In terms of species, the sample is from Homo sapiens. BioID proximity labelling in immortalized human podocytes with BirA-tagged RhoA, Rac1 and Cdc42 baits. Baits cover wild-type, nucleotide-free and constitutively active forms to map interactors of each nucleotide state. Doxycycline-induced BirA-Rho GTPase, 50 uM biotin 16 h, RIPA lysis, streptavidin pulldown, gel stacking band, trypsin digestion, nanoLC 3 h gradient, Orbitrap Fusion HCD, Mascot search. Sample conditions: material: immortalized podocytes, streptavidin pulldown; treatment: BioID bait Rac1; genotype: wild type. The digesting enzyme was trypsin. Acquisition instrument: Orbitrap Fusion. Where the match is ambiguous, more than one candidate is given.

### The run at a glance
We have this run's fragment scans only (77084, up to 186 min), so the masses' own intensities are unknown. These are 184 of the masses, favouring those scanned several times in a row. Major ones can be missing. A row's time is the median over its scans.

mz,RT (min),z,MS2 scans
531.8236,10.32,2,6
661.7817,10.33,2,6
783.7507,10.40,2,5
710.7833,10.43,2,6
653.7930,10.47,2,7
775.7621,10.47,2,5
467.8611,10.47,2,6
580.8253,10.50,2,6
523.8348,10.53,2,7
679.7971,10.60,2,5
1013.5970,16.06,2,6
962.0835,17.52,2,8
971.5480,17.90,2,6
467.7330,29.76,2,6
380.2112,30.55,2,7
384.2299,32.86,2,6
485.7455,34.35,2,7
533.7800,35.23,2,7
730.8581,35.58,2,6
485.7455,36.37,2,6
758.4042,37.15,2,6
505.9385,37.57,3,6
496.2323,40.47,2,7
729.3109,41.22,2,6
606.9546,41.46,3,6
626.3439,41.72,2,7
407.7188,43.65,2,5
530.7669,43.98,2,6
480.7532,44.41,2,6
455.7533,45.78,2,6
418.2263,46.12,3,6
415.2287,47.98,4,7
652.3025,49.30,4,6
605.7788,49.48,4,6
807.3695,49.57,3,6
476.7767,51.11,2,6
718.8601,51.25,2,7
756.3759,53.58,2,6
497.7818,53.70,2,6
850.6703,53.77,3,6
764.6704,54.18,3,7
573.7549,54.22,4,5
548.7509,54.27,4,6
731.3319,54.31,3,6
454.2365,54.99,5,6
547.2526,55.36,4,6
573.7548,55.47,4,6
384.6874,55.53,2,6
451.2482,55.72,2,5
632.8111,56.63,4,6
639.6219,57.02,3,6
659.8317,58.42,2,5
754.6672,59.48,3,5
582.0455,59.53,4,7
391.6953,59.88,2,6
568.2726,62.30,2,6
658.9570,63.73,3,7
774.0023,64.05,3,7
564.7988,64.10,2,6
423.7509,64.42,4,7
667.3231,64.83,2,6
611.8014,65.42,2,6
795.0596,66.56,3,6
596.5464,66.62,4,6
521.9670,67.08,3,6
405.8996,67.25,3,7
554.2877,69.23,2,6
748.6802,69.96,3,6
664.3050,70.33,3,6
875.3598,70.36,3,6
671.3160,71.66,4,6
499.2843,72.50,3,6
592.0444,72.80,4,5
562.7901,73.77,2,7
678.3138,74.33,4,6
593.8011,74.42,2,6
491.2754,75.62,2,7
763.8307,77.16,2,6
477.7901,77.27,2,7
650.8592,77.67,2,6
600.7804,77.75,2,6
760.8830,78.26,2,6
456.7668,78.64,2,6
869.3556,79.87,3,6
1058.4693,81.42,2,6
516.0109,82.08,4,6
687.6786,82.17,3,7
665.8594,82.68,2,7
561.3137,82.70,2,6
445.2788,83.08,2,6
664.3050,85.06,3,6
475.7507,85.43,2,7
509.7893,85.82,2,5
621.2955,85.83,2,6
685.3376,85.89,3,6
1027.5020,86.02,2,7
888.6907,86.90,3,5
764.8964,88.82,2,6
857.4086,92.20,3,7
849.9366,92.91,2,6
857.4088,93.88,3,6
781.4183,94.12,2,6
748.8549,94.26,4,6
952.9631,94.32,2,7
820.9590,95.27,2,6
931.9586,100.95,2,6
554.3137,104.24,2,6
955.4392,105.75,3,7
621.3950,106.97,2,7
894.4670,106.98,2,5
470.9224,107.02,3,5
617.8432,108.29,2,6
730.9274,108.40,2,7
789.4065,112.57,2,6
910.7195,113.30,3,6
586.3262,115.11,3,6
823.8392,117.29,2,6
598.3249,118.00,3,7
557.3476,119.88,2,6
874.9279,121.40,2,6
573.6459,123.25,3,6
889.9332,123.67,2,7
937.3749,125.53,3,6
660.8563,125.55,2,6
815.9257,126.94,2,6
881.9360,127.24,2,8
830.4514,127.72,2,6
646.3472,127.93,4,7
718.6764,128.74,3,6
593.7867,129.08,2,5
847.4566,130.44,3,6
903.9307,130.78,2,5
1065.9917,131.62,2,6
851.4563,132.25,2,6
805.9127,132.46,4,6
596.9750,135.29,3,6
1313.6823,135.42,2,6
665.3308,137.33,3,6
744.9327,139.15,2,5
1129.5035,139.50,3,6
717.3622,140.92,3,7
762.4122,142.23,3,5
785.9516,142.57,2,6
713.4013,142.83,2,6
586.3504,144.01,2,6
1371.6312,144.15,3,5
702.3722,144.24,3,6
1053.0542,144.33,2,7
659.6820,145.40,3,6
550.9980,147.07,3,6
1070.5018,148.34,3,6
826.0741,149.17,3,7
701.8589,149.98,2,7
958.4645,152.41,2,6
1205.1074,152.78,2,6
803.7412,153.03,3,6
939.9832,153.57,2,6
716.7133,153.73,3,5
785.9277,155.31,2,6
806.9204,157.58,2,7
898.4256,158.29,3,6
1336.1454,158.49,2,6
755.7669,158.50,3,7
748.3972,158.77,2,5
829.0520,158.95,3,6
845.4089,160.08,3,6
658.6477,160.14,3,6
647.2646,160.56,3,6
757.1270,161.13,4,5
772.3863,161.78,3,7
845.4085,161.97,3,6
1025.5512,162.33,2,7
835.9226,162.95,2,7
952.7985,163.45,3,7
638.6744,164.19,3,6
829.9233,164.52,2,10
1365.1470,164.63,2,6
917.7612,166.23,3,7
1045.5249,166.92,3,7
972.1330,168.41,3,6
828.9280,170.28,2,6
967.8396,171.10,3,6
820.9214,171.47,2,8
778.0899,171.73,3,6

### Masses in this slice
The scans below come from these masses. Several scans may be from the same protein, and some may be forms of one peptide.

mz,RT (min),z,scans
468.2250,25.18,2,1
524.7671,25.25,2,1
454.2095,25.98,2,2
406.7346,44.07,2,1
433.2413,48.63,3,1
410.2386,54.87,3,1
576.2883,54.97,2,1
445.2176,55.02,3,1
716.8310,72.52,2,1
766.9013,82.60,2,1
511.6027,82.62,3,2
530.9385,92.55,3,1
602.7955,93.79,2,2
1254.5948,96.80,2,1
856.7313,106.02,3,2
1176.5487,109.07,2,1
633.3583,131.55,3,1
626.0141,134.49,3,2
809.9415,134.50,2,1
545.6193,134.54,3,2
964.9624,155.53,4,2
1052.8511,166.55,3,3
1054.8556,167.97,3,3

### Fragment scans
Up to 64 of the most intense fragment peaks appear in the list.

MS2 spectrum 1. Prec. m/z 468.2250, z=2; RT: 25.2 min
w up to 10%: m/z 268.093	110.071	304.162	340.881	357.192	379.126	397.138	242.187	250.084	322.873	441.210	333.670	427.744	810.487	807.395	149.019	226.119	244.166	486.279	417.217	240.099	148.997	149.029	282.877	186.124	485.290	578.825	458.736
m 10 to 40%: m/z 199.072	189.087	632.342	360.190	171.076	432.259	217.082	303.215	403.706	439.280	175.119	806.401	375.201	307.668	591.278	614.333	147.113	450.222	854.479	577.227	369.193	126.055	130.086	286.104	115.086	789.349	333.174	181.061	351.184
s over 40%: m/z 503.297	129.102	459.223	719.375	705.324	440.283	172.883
Annotated peaks:
ion	m/z
y1-18	129.10
y1-17	130.09
y1	147.11
a2	189.09
b2-18	199.07
b2	217.08
b3-18	286.10
y2	303.22
y5-18^2+	307.67
y6-18^2+	351.18
int(AER)	357.19
y6^2+	360.19
y7^2+	403.71
y3	432.26
parent-18^2+	459.22
y4-18	485.29
y4	503.30
y5-18	614.33
y5	632.34
y6	719.38
b7	789.35
y7	806.40
Possible peptides:
1) ESSEAERK, 99%

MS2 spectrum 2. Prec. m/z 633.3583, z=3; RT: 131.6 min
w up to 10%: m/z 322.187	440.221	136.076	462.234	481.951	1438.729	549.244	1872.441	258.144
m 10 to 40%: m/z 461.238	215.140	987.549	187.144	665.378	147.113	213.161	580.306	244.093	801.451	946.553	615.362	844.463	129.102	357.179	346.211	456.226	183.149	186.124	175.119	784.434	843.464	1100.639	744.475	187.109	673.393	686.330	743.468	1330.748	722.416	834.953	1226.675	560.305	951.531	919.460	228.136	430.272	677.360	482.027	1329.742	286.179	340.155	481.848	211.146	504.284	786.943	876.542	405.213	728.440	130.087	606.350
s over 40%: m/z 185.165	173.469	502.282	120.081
Annotated peaks:
ion	m/z
y1-18	129.10
y1-17	130.09
y1	147.11
a2	185.17
b2	213.16
y2-17	258.14
y3	346.21
int(LNE)	357.18
y4	461.24
y5	560.31
y11^2+	665.38
y6	673.39
y7-17	784.43
y7	801.45
y14-17^2+	834.95
y14^2+	843.46
y8	987.55
y9	1100.64
y11	1329.74
y11 isotope	1330.75
Possible peptides:
1) VLNELTQLK[Carboxymethyl]QLVDAQK, 75%

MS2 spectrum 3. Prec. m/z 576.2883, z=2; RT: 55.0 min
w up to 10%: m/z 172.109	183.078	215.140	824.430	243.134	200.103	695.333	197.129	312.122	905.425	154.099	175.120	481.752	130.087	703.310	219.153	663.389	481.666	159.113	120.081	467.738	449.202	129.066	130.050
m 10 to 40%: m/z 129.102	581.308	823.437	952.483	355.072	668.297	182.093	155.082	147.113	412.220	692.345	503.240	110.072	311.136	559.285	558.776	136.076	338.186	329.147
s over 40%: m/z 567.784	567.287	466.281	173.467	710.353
Annotated peaks:
ion	m/z
y1-18	129.10
y1-17	130.09
Y immonium	136.08
y1	147.11
a2	172.11
b2-18	182.09
b2-17	183.08
b2	200.10
int(EL-28)	215.14
int(EL)	243.13
b3-18	311.14
b3-17	312.12
b3	329.15
y6^2+	412.22
y3	466.28
y7-18^2+	467.74
b8^2+	503.24
parent-18^2+	567.29
parent-17^2+	567.78
y4	581.31
b6-18	668.30
y5-18	692.35
y5	710.35
y6	823.44
y7	952.48
Possible peptides:
1) QAELEDYRK, 99%

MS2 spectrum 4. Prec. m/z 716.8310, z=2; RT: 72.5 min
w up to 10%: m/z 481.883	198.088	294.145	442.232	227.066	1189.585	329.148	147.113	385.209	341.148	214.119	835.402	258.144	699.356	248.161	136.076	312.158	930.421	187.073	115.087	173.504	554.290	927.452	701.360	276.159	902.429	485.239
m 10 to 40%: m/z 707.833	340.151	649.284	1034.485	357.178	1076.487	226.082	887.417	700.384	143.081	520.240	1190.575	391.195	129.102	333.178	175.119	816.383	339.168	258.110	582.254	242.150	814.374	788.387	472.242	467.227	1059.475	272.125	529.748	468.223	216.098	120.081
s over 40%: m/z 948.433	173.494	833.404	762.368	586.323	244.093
Annotated peaks:
ion	m/z
y1	175.12
int(N[Deamidated]A)	187.07
a2	216.10
b2-18	226.08
b2-17	227.07
int(LQ)	242.15
b2	244.09
b3-18	339.17
b3-17	340.15
b3	357.18
y3	391.20
b4-18	467.23
b4	485.24
y4	520.24
y9-18^2+	529.75
b5-18	582.25
y5	649.28
parent-18^2+	707.83
y6	762.37
y7-17	816.38
y7	833.40
y8-18	930.42
y8	948.43
y9-17	1059.48
y9	1076.49
y10	1189.59
Possible peptides:
1) QDLQN[Deamidated]ALEESER, 99%

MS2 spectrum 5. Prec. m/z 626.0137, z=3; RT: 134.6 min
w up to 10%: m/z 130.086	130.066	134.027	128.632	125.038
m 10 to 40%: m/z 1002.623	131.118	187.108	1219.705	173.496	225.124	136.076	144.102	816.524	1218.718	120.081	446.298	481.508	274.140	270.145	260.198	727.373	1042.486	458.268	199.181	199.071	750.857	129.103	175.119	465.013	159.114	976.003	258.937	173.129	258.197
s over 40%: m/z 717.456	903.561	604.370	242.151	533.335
Annotated peaks:
ion	m/z
y1-18	129.10
y1-17	130.09
int(VS-28)	159.11
int(VS)	187.11
b2-17	225.12
b2	242.15
y2	260.20
int(SK[Carboxymethyl])	274.14
y3	446.30
y4	533.34
y5	604.37
y6	717.46
b7-18	727.37
y7	816.52
y8	903.56
y9	1002.62
y11	1218.72
Possible peptides:
1) LQSSLESEVSVLASK[Carboxymethyl]LK, 75%

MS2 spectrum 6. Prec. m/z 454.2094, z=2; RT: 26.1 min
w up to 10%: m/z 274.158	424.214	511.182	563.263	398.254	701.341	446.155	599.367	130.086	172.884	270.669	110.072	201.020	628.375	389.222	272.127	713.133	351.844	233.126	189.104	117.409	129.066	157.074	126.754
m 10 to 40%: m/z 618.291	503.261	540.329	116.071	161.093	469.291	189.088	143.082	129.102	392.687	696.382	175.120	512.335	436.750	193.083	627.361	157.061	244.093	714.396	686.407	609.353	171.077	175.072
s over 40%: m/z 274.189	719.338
Annotated peaks:
ion	m/z
a2	161.09
b2-18	171.08
y1	175.12
b2	189.09
b3-18	272.13
y2	274.19
y3	389.22
int(TDND)	446.16
y4	503.26
y5	618.29
y6	719.34
Possible peptides:
1) STTDNDVR, 99%
Further peaks fit a co-eluting peptide: RAAVAASSSS, charge 2, m/z 453.74; its peaks: y2 193.08, b4 398.25, b5 469.29, b6 540.33, b7 627.36, b8 714.40

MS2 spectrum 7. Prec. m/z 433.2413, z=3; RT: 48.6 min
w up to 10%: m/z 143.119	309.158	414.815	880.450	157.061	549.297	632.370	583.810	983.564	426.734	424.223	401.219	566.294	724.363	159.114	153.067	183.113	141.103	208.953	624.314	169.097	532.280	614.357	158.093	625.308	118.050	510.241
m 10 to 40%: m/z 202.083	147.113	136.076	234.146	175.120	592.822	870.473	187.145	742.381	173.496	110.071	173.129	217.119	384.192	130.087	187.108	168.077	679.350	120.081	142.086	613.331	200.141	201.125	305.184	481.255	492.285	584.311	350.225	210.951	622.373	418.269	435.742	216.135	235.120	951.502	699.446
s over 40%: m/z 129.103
Annotated peaks: none
Possible peptides: none found

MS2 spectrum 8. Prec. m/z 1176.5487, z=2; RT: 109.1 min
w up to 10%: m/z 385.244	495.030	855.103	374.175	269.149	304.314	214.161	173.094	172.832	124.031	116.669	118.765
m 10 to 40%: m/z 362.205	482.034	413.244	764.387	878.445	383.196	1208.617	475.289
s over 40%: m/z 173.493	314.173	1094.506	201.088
Annotated peaks:
ion	m/z
a2	173.09
b2	201.09
b3	314.17
y3	362.21
int(LVC[Carboxymethyl])	374.18
a4	385.24
b4	413.24
y4	475.29
y7	764.39
y10	1094.51
Possible peptides:
1) AELVC[Carboxymethyl]LNNTEISENSSDLSQK, 90%

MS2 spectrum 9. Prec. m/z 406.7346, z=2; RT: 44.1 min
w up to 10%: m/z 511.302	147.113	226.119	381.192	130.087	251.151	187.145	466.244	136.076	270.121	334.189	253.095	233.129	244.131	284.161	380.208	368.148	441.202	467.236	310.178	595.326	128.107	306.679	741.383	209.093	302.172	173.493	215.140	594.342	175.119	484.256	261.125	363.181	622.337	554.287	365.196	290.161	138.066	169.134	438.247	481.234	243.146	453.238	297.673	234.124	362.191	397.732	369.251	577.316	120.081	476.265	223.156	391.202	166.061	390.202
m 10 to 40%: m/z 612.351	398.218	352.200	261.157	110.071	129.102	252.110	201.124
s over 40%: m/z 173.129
Annotated peaks:
ion	m/z
H immonium	110.07
y1-18	129.10
y1-17	130.09
y1	147.11
a2	173.13
int(LT-28)	187.15
b2	201.12
int(LT)	215.14
int(LH-28)	223.16
y2-18	243.15
y2-17	244.13
int(LH)	251.15
int(HN)	252.11
y2	261.16
b3-18	284.16
y5-18^2+	297.67
b3	302.17
y5^2+	306.68
int(TLH-18)	334.19
int(TLH)	352.20
int(LHN)	365.20
y3-18	380.21
y3-17	381.19
parent-18^2+	397.73
y3	398.22
int(TLHN)	466.24
y4	511.30
y5-18	594.34
y5-17	595.33
y5	612.35
Possible peptides:
1) SLTLHNK, 98%

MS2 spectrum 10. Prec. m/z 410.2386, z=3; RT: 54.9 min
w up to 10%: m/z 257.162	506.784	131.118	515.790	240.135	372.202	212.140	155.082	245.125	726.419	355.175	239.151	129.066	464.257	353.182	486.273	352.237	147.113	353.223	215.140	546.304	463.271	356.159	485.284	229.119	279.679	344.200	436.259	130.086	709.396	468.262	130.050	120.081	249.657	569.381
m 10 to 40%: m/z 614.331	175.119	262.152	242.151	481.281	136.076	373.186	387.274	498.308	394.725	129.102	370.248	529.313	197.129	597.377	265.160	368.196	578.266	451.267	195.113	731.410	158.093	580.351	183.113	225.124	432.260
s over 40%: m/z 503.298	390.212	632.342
Annotated peaks:
ion	m/z
b2-18^2+	120.08
y1-17	158.09
y1	175.12
int(VE)	229.12
b2-18	239.15
b2-17	240.14
int(QL)	242.15
y2-17	245.13
b4^2+	249.66
b2	257.16
y2	262.15
b3-18	352.24
b3-17	353.22
b3	370.25
y3-18	372.20
y3-17	373.19
y3	390.21
b4-17	481.28
y4-18	485.28
y4-17	486.27
b4	498.31
y4	503.30
a5	569.38
b5-17	580.35
b5	597.38
y5-18	614.33
y5	632.34
b6-17	709.40
b6	726.42
y6	731.41
Possible peptides:
1) KQLQVELQSR, 99%

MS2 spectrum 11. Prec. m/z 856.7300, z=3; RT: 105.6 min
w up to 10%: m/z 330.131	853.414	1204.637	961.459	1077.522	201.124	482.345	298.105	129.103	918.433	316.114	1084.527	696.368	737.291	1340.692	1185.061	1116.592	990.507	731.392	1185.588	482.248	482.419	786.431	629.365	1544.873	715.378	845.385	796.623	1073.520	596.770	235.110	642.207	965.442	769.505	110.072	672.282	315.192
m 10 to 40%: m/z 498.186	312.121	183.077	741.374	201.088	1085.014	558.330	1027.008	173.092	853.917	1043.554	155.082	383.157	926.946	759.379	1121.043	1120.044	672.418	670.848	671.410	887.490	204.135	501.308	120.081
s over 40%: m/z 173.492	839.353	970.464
Annotated peaks:
ion	m/z
H immonium	110.07
F immonium	120.08
y1-18	129.10
int(GP)	155.08
a2	173.09
b2-18	183.08
b2	201.09
int(LS)	201.12
y2	204.14
int(SF)	235.11
int(EAD-18)	298.11
b3-18	312.12
int(EAD)	316.11
b3	330.13
b4-18	383.16
b5-18	498.19
y5	501.31
y6	558.33
y13^2+	670.85
y7	671.41
y8	786.43
b8-18	845.39
y16^2+	853.41
y16^2+ isotope	853.92
y9	887.49
y17-17^2+	918.43
y17^2+	926.95
y18-18^2+	961.46
y18^2+	970.46
y19^2+	1027.01
y20^2+	1084.53
y11	1116.59
y21^2+	1120.04
y13	1340.69
Possible peptides:
1) EAEADLSFDSYHSTQTDLGPSLGK, 99%

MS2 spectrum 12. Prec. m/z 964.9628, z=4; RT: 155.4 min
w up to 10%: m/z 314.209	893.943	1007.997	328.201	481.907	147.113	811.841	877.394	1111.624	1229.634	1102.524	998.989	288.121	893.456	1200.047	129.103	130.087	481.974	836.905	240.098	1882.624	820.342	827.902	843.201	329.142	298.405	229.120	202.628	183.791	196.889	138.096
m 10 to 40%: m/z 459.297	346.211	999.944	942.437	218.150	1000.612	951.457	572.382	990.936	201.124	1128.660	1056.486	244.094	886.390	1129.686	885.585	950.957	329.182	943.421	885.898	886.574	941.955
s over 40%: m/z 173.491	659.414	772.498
Annotated peaks:
ion	m/z
y1-18	129.10
y1-17	130.09
y1	147.11
y2-17	201.12
y2	218.15
int(LD)	229.12
b2	244.09
int(SEA)	288.12
int(SLL)	314.21
y3-18	328.20
y3-17	329.18
y3	346.21
y4	459.30
y5	572.38
y6	659.41
y7	772.50
b15-18^2+	820.34
b16-98^2+	836.91
y8	885.59
b17^2+	942.44
b18-98^2+	950.96
b18-98^2+ isotope	951.46
b18-18^2+	990.94
b18^2+	999.94
y9	1000.61
b19^2+	1056.49
Possible peptides:
1) ENKDRLS[Phospho]DSTTGADSLLDISSEADQQDLLSLLQAK, 30%
2) ENKDRLSDS[Phospho]TTGADSLLDISSEADQQDLLSLLQAK, 25%
3) ENKDRLSDSTTGADS[Phospho]LLDISSEADQQDLLSLLQAK, 15%
4) ENKDRLSDST[Phospho]TGADSLLDISSEADQQDLLSLLQAK, 5%
These differ only in where the modification sits.

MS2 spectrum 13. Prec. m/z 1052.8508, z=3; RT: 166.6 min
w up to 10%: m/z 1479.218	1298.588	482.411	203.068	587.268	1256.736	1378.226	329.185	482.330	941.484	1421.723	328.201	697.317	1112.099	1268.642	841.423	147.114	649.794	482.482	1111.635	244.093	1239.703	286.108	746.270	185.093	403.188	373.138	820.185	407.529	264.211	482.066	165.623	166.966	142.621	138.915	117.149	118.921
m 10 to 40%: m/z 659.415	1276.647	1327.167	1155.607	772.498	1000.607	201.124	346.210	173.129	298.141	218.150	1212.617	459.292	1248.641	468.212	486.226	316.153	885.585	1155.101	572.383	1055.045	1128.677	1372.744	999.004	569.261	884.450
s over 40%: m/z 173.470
Annotated peaks:
ion	m/z
y1	147.11
a2	173.13
b2	201.12
int(SD)	203.07
y2	218.15
int(DQ)	244.09
b3-18	298.14
b3	316.15
y3-18	328.20
y3-17	329.19
y3	346.21
b4	403.19
y4	459.29
b5-18	486.23
y5	572.38
b6-18	587.27
y6	659.42
y7	772.50
y8	885.59
y9	1000.61
y19^2+	1055.05
y10-17	1111.64
y10	1128.68
y21^2+	1155.10
y21^2+ isotope	1155.61
y22^2+	1212.62
y11-17	1239.70
y11	1256.74
y24^2+	1276.65
b13	1298.59
y25^2+	1327.17
Possible peptides:
1) LSDSTTGADSLLDISSEADQQDLLSLLQAK with a sodium ion in place of a proton (+21.982 Da) (unlocalised), 90%

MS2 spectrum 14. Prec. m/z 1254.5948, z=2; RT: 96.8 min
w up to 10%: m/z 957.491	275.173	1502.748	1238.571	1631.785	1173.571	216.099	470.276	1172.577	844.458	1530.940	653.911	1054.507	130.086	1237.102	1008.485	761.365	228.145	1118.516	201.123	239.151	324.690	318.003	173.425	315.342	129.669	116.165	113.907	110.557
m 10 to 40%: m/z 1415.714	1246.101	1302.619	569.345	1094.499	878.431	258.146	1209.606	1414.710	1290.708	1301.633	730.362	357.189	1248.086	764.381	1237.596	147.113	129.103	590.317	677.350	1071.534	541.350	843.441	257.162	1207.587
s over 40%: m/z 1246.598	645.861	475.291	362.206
Against scan 8, the neutral mass is about 156.09 Da heavier. Shared peaks include that scan's y3, y4, y7 and y10. Shifted by that mass: scan 8's b2 to 357.19 (b3 here), b3 to 470.28 (b4 here), b4 to 569.35 (b5 here).
Annotated peaks:
ion	m/z
y1-18	129.10
y1-17	130.09
y1	147.11
int(IS)	201.12
int(NT)	216.10
b2	228.15
y2-18	257.16
y2-17	258.15
y2	275.17
b3	357.19
y3	362.21
b4	470.28
y4	475.29
a5	541.35
b5	569.35
y5	590.32
y6	677.35
b6	730.36
y7	764.38
b7	843.44
y8	878.43
b8	957.49
b9-17	1054.51
b9	1071.53
y10	1094.50
b10	1172.58
b10 isotope	1173.57
y11	1207.59
parent-17^2+	1246.10
b11	1301.63
b12	1414.71
Possible peptides:
1) RAELVC[Carboxymethyl]LNNTEISENSSDLSQK, 99%

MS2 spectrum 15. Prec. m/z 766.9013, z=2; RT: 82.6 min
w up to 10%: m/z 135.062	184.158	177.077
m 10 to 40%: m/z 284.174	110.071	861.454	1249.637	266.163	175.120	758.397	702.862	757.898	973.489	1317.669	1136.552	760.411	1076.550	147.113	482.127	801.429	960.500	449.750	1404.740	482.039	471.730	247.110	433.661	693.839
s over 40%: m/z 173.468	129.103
Annotated peaks:
ion	m/z
H immonium	110.07
y1-18	129.10
y1	147.11
y2-18	266.16
y2	284.17
b12^2+	693.84
y12^2+	702.86
parent-18^2+	757.90
parent-17^2+	758.40
y6	760.41
y7	861.45
y8	960.50
b9	973.49
b10	1136.55
b11	1249.64
y11	1317.67
Possible peptides:
1) KSLEDVTAEYIHK, 99%

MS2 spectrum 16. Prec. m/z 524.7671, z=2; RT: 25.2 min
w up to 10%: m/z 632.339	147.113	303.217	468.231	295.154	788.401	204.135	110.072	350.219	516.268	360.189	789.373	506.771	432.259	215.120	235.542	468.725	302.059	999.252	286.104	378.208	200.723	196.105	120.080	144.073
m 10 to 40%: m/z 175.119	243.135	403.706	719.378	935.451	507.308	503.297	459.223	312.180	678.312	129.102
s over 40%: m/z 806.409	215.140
Relative to scan 1, this peptide measures about 113.08 Da heavier. The peaks in common include that scan's y2, y3, y4, y5, y6, y6^2+, y7 and y7^2+.
Annotated peaks:
ion	m/z
y1-18	129.10
y1	147.11
a2	215.14
b2	243.14
y2	303.22
y6^2+	360.19
y7^2+	403.71
y3	432.26
y8-18^2+	459.22
y8^2+	468.23
y4	503.30
y5	632.34
y6	719.38
y7-18	788.40
y7-17	789.37
y7	806.41
y8	935.45
Possible peptides:
1) LESSEAERK, 99%

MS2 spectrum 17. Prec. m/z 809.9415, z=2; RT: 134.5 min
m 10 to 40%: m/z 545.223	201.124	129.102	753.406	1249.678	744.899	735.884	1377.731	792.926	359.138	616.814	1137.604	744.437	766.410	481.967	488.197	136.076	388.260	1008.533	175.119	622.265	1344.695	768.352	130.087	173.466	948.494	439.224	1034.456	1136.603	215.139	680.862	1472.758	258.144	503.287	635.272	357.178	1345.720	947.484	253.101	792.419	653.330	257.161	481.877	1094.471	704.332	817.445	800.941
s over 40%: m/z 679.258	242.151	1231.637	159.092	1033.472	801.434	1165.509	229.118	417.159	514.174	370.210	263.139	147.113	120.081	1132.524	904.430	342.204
Annotated peaks:
ion	m/z
y1-18	129.10
y1-17	130.09
y1	147.11
b2	242.15
y2-18	257.16
y2-17	258.14
b3	370.21
y3	388.26
y5	653.33
y11-17^2+	680.86
y12-17^2+	744.90
y12^2+	753.41
y6	766.41
parent-18^2+	800.94
parent-17^2+	801.43
y8	1008.53
y9	1136.60
y9 isotope	1137.60
b10	1231.64
y10	1249.68
b11	1344.70
y11	1377.73
b12	1472.76
Possible peptides:
1) IQQLQEILQDLQK and a sodium ion in place of a proton (+21.982 Da), position not fixed by the fragments, 90%

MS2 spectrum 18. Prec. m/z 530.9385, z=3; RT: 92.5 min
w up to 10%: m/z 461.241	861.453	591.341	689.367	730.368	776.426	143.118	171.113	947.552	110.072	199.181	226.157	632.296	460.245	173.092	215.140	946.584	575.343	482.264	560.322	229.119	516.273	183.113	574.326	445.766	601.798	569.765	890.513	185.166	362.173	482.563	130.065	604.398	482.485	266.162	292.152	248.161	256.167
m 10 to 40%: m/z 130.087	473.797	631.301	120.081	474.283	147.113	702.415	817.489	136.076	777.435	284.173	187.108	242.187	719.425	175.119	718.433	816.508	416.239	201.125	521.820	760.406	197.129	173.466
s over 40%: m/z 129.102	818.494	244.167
Compared with scan 15, the neutral mass is about 58.01 Da heavier. Shared peaks include scan 15's y1, y2, y6 and y7.
Annotated peaks:
ion	m/z
H immonium	110.07
y1-18	129.10
y1-17	130.09
Y immonium	136.08
y1	147.11
y2-18	266.16
y2	284.17
b4	516.27
y4	560.32
b5	631.30
y5	689.37
b6	730.37
y6	760.41
y7	861.45
Possible peptides:
1) K[Carboxymethyl]SLEDVTAEYIHK, 75%

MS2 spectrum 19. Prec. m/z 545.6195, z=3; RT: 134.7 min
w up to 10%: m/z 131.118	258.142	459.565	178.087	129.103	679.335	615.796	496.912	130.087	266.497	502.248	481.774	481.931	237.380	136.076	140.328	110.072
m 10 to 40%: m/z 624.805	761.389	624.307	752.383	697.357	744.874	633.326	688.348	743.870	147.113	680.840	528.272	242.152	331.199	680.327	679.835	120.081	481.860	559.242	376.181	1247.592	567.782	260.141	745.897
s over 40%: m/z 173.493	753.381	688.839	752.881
Annotated peaks:
ion	m/z
y1-18	129.10
y1-17	130.09
y1	147.11
b2	242.15
y2-17	258.14
y9-18^2+	567.78
y10-17^2+	624.81
y10^2+	633.33
y11-18^2+	688.35
y11-17^2+	688.84
y11^2+	697.36
y12-18^2+	752.38
y12-17^2+	752.88
y12-17^2+ isotope	753.38
y12^2+	761.39
b10	1247.59
Possible peptides:
1) IQQLQEILQDLQK with a calcium ion in place of two protons (+37.947 Da) (unlocalised), 40%

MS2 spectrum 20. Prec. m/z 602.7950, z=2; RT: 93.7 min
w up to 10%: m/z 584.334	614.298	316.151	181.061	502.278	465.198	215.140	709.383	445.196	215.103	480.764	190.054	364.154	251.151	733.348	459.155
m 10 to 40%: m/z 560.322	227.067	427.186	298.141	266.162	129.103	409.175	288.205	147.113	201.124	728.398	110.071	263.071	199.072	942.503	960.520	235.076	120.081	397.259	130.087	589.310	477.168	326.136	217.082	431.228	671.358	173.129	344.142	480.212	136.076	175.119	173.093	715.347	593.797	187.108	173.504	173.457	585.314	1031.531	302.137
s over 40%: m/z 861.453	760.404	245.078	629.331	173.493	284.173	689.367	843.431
Relative to scan 15, this peptide measures about 328.21 Da lighter. Shared peaks include scan 15's y1, y2, y6, y7 and y8.
Annotated peaks:
ion	m/z
H immonium	110.07
y1-18	129.10
y1-17	130.09
Y immonium	136.08
y1	147.11
int(TA)	173.09
int(VT-28)	173.13
int(DV-28)	187.11
int(VT)	201.12
int(DV)	215.10
a2	217.08
b2-18	227.07
b2	245.08
int(IH)	251.15
y2-18	266.16
y2	284.17
int(TAE)	302.14
a3	316.15
b3-18	326.14
b3	344.14
int(AEY)	364.15
y3	397.26
b4-18	427.19
y7^2+	431.23
b4	445.20
int(TAEY)	465.20
y8^2+	480.76
y4	560.32
parent-18^2+	593.80
y5-18	671.36
y5	689.37
y6	760.40
y7-18	843.43
y7	861.45
y8-18	942.50
y8	960.52
Possible peptides:
1) EDVTAEYIHK, 99%

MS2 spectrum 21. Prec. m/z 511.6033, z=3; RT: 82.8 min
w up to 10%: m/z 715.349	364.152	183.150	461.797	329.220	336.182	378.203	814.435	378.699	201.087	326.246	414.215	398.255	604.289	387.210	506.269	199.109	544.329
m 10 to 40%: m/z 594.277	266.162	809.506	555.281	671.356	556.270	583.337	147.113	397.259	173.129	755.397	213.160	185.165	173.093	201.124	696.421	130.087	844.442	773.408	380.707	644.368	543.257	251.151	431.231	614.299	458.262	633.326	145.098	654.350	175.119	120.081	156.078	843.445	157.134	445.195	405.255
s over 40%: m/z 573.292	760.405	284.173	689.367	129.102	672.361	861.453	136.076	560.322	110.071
The same neutral mass as scan 15, in a different charge state and at about the same time. Recurring here: that scan's y1, y2, y6 and y7.
Annotated peaks:
ion	m/z
H immonium	110.07
y1-18	129.10
y1-17	130.09
Y immonium	136.08
int(TA-28)	145.10
y1	147.11
int(TA)	173.09
int(SL-28)	173.13
b2-17	199.11
int(AE)	201.09
int(SL)	201.12
int(IH)	251.15
y2-18	266.16
y2	284.17
b3	329.22
y5-18^2+	336.18
int(AEY)	364.15
b7-18^2+	378.20
b7-17^2+	378.70
y6^2+	380.71
b7^2+	387.21
y3	397.26
b8-17^2+	414.22
y7^2+	431.23
int(SLED)	445.20
b4	458.26
int(EYIH)	543.26
b5-18	555.28
b5-17	556.27
y4	560.32
b5	573.29
a6	644.37
b6-18	654.35
y5-18	671.36
b6	672.36
y5	689.37
b7-18	755.40
y6	760.41
b7	773.41
y7-18	843.45
b8	844.44
y7	861.45
Possible peptides:
1) KSLEDVTAEYIHK, 99%

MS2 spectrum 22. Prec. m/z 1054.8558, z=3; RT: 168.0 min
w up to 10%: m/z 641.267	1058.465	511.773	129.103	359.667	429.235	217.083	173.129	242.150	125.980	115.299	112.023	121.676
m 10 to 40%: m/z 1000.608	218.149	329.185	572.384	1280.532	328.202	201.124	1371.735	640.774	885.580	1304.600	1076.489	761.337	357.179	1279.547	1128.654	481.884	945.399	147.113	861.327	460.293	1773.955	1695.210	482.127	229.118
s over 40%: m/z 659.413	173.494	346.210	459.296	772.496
Annotated peaks:
ion	m/z
y1-18	129.10
y1	147.11
a2	173.13
b2	201.12
int(S[Formyl]T)	217.08
y2	218.15
int(LD)	229.12
int(LQ)	242.15
y3-18	328.20
y3-17	329.19
y3	346.21
int(QDL)	357.18
int(DSLL)	429.24
y4	459.30
y5	572.38
y6	659.41
b8	761.34
y7	772.50
y8	885.58
y9	1000.61
b11-18	1058.47
b11	1076.49
y10	1128.65
b13	1304.60
y12	1371.74
Possible peptides:
1) LSDS[Formyl]TTGADSLLDISSEADQQDLLSLLQAK, 20%
2) LS[Formyl]DSTTGADSLLDISSEADQQDLLSLLQAK, 20%
3) [Formyl]-LSDSTTGADSLLDISSEADQQDLLSLLQAK, 15%
4) LSDST[Formyl]TGADSLLDISSEADQQDLLSLLQAK, 10%
These differ only in where the modification sits.

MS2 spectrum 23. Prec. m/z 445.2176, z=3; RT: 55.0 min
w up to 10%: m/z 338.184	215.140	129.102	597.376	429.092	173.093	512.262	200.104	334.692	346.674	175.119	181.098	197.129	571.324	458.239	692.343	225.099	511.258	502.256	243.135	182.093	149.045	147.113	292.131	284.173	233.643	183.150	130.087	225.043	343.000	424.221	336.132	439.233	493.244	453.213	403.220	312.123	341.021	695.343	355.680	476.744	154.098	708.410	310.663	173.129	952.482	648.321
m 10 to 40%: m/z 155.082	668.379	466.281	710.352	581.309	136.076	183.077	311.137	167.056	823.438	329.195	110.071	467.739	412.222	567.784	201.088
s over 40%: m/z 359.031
Annotated peaks: none
Possible peptides: unidentified

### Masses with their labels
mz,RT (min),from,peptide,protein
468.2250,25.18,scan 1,ESSEAERK,RAI14
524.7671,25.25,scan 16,LESSEAERK,RAI14
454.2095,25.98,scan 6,STTDNDVR,RAI14
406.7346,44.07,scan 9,SLTLHNK,RAI14
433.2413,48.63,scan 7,unassigned,-
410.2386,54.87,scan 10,KQLQVELQSR,RAI14
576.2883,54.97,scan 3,QAELEDYRK,RAI14
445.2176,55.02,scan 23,unassigned,-
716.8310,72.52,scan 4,QDLQN[Deamidated]ALEESER,RAI14
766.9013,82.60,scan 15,KSLEDVTAEYIHK,RAI14
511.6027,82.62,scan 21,KSLEDVTAEYIHK,RAI14
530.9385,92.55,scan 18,K[Carboxymethyl]SLEDVTAEYIHK (uncertain),"RAI14, if the peptide is right"
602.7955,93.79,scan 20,EDVTAEYIHK,RAI14
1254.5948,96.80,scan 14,RAELVC[Carboxymethyl]LNNTEISENSSDLSQK,RAI14
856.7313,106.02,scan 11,EAEADLSFDSYHSTQTDLGPSLGK,RAI14
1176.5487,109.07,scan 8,AELVC[Carboxymethyl]LNNTEISENSSDLSQK,RAI14
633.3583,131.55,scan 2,VLNELTQLK[Carboxymethyl]QLVDAQK (uncertain),"RAI14, if the peptide is right"
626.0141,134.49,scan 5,LQSSLESEVSVLASK[Carboxymethyl]LK (uncertain),"RAI14, if the peptide is right"
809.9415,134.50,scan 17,IQQLQEILQDLQK with a sodium ion in place of a proton (+21.982 Da) (unlocalised),RAI14
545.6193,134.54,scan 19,IQQLQEILQDLQK with a calcium ion in place of two protons (+37.947 Da); the site is not settled (only a guess),"RAI14, if the peptide is right"
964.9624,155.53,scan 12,ENKDRLS[Phospho]DSTTGADSLLDISSEADQQDLLSLLQAK (only a guess),"RAI14, if the peptide is right"
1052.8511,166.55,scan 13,LSDSTTGADSLLDISSEADQQDLLSLLQAK + a sodium ion in place of a proton (+21.982 Da) (site open),RAI14
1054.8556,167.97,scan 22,LSDS[Formyl]TTGADSLLDISSEADQQDLLSLLQAK (only a guess),"RAI14, if the peptide is right"

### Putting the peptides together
- Scans 1, 3, 4, 6, 8, 9, 10, 11, 13, 14, 15, 16, 17, 20 and 21: 14 peptides of Ankycorbin (RAI14, Q9P0K7). These scans cover residues 326-355, 358-364, 377-400, 423-443, 445-484, 537-548, 656-664 and 666-678 of its 980 residues. Scans 2, 5, 12, 18, 19 and 22 may belong here too.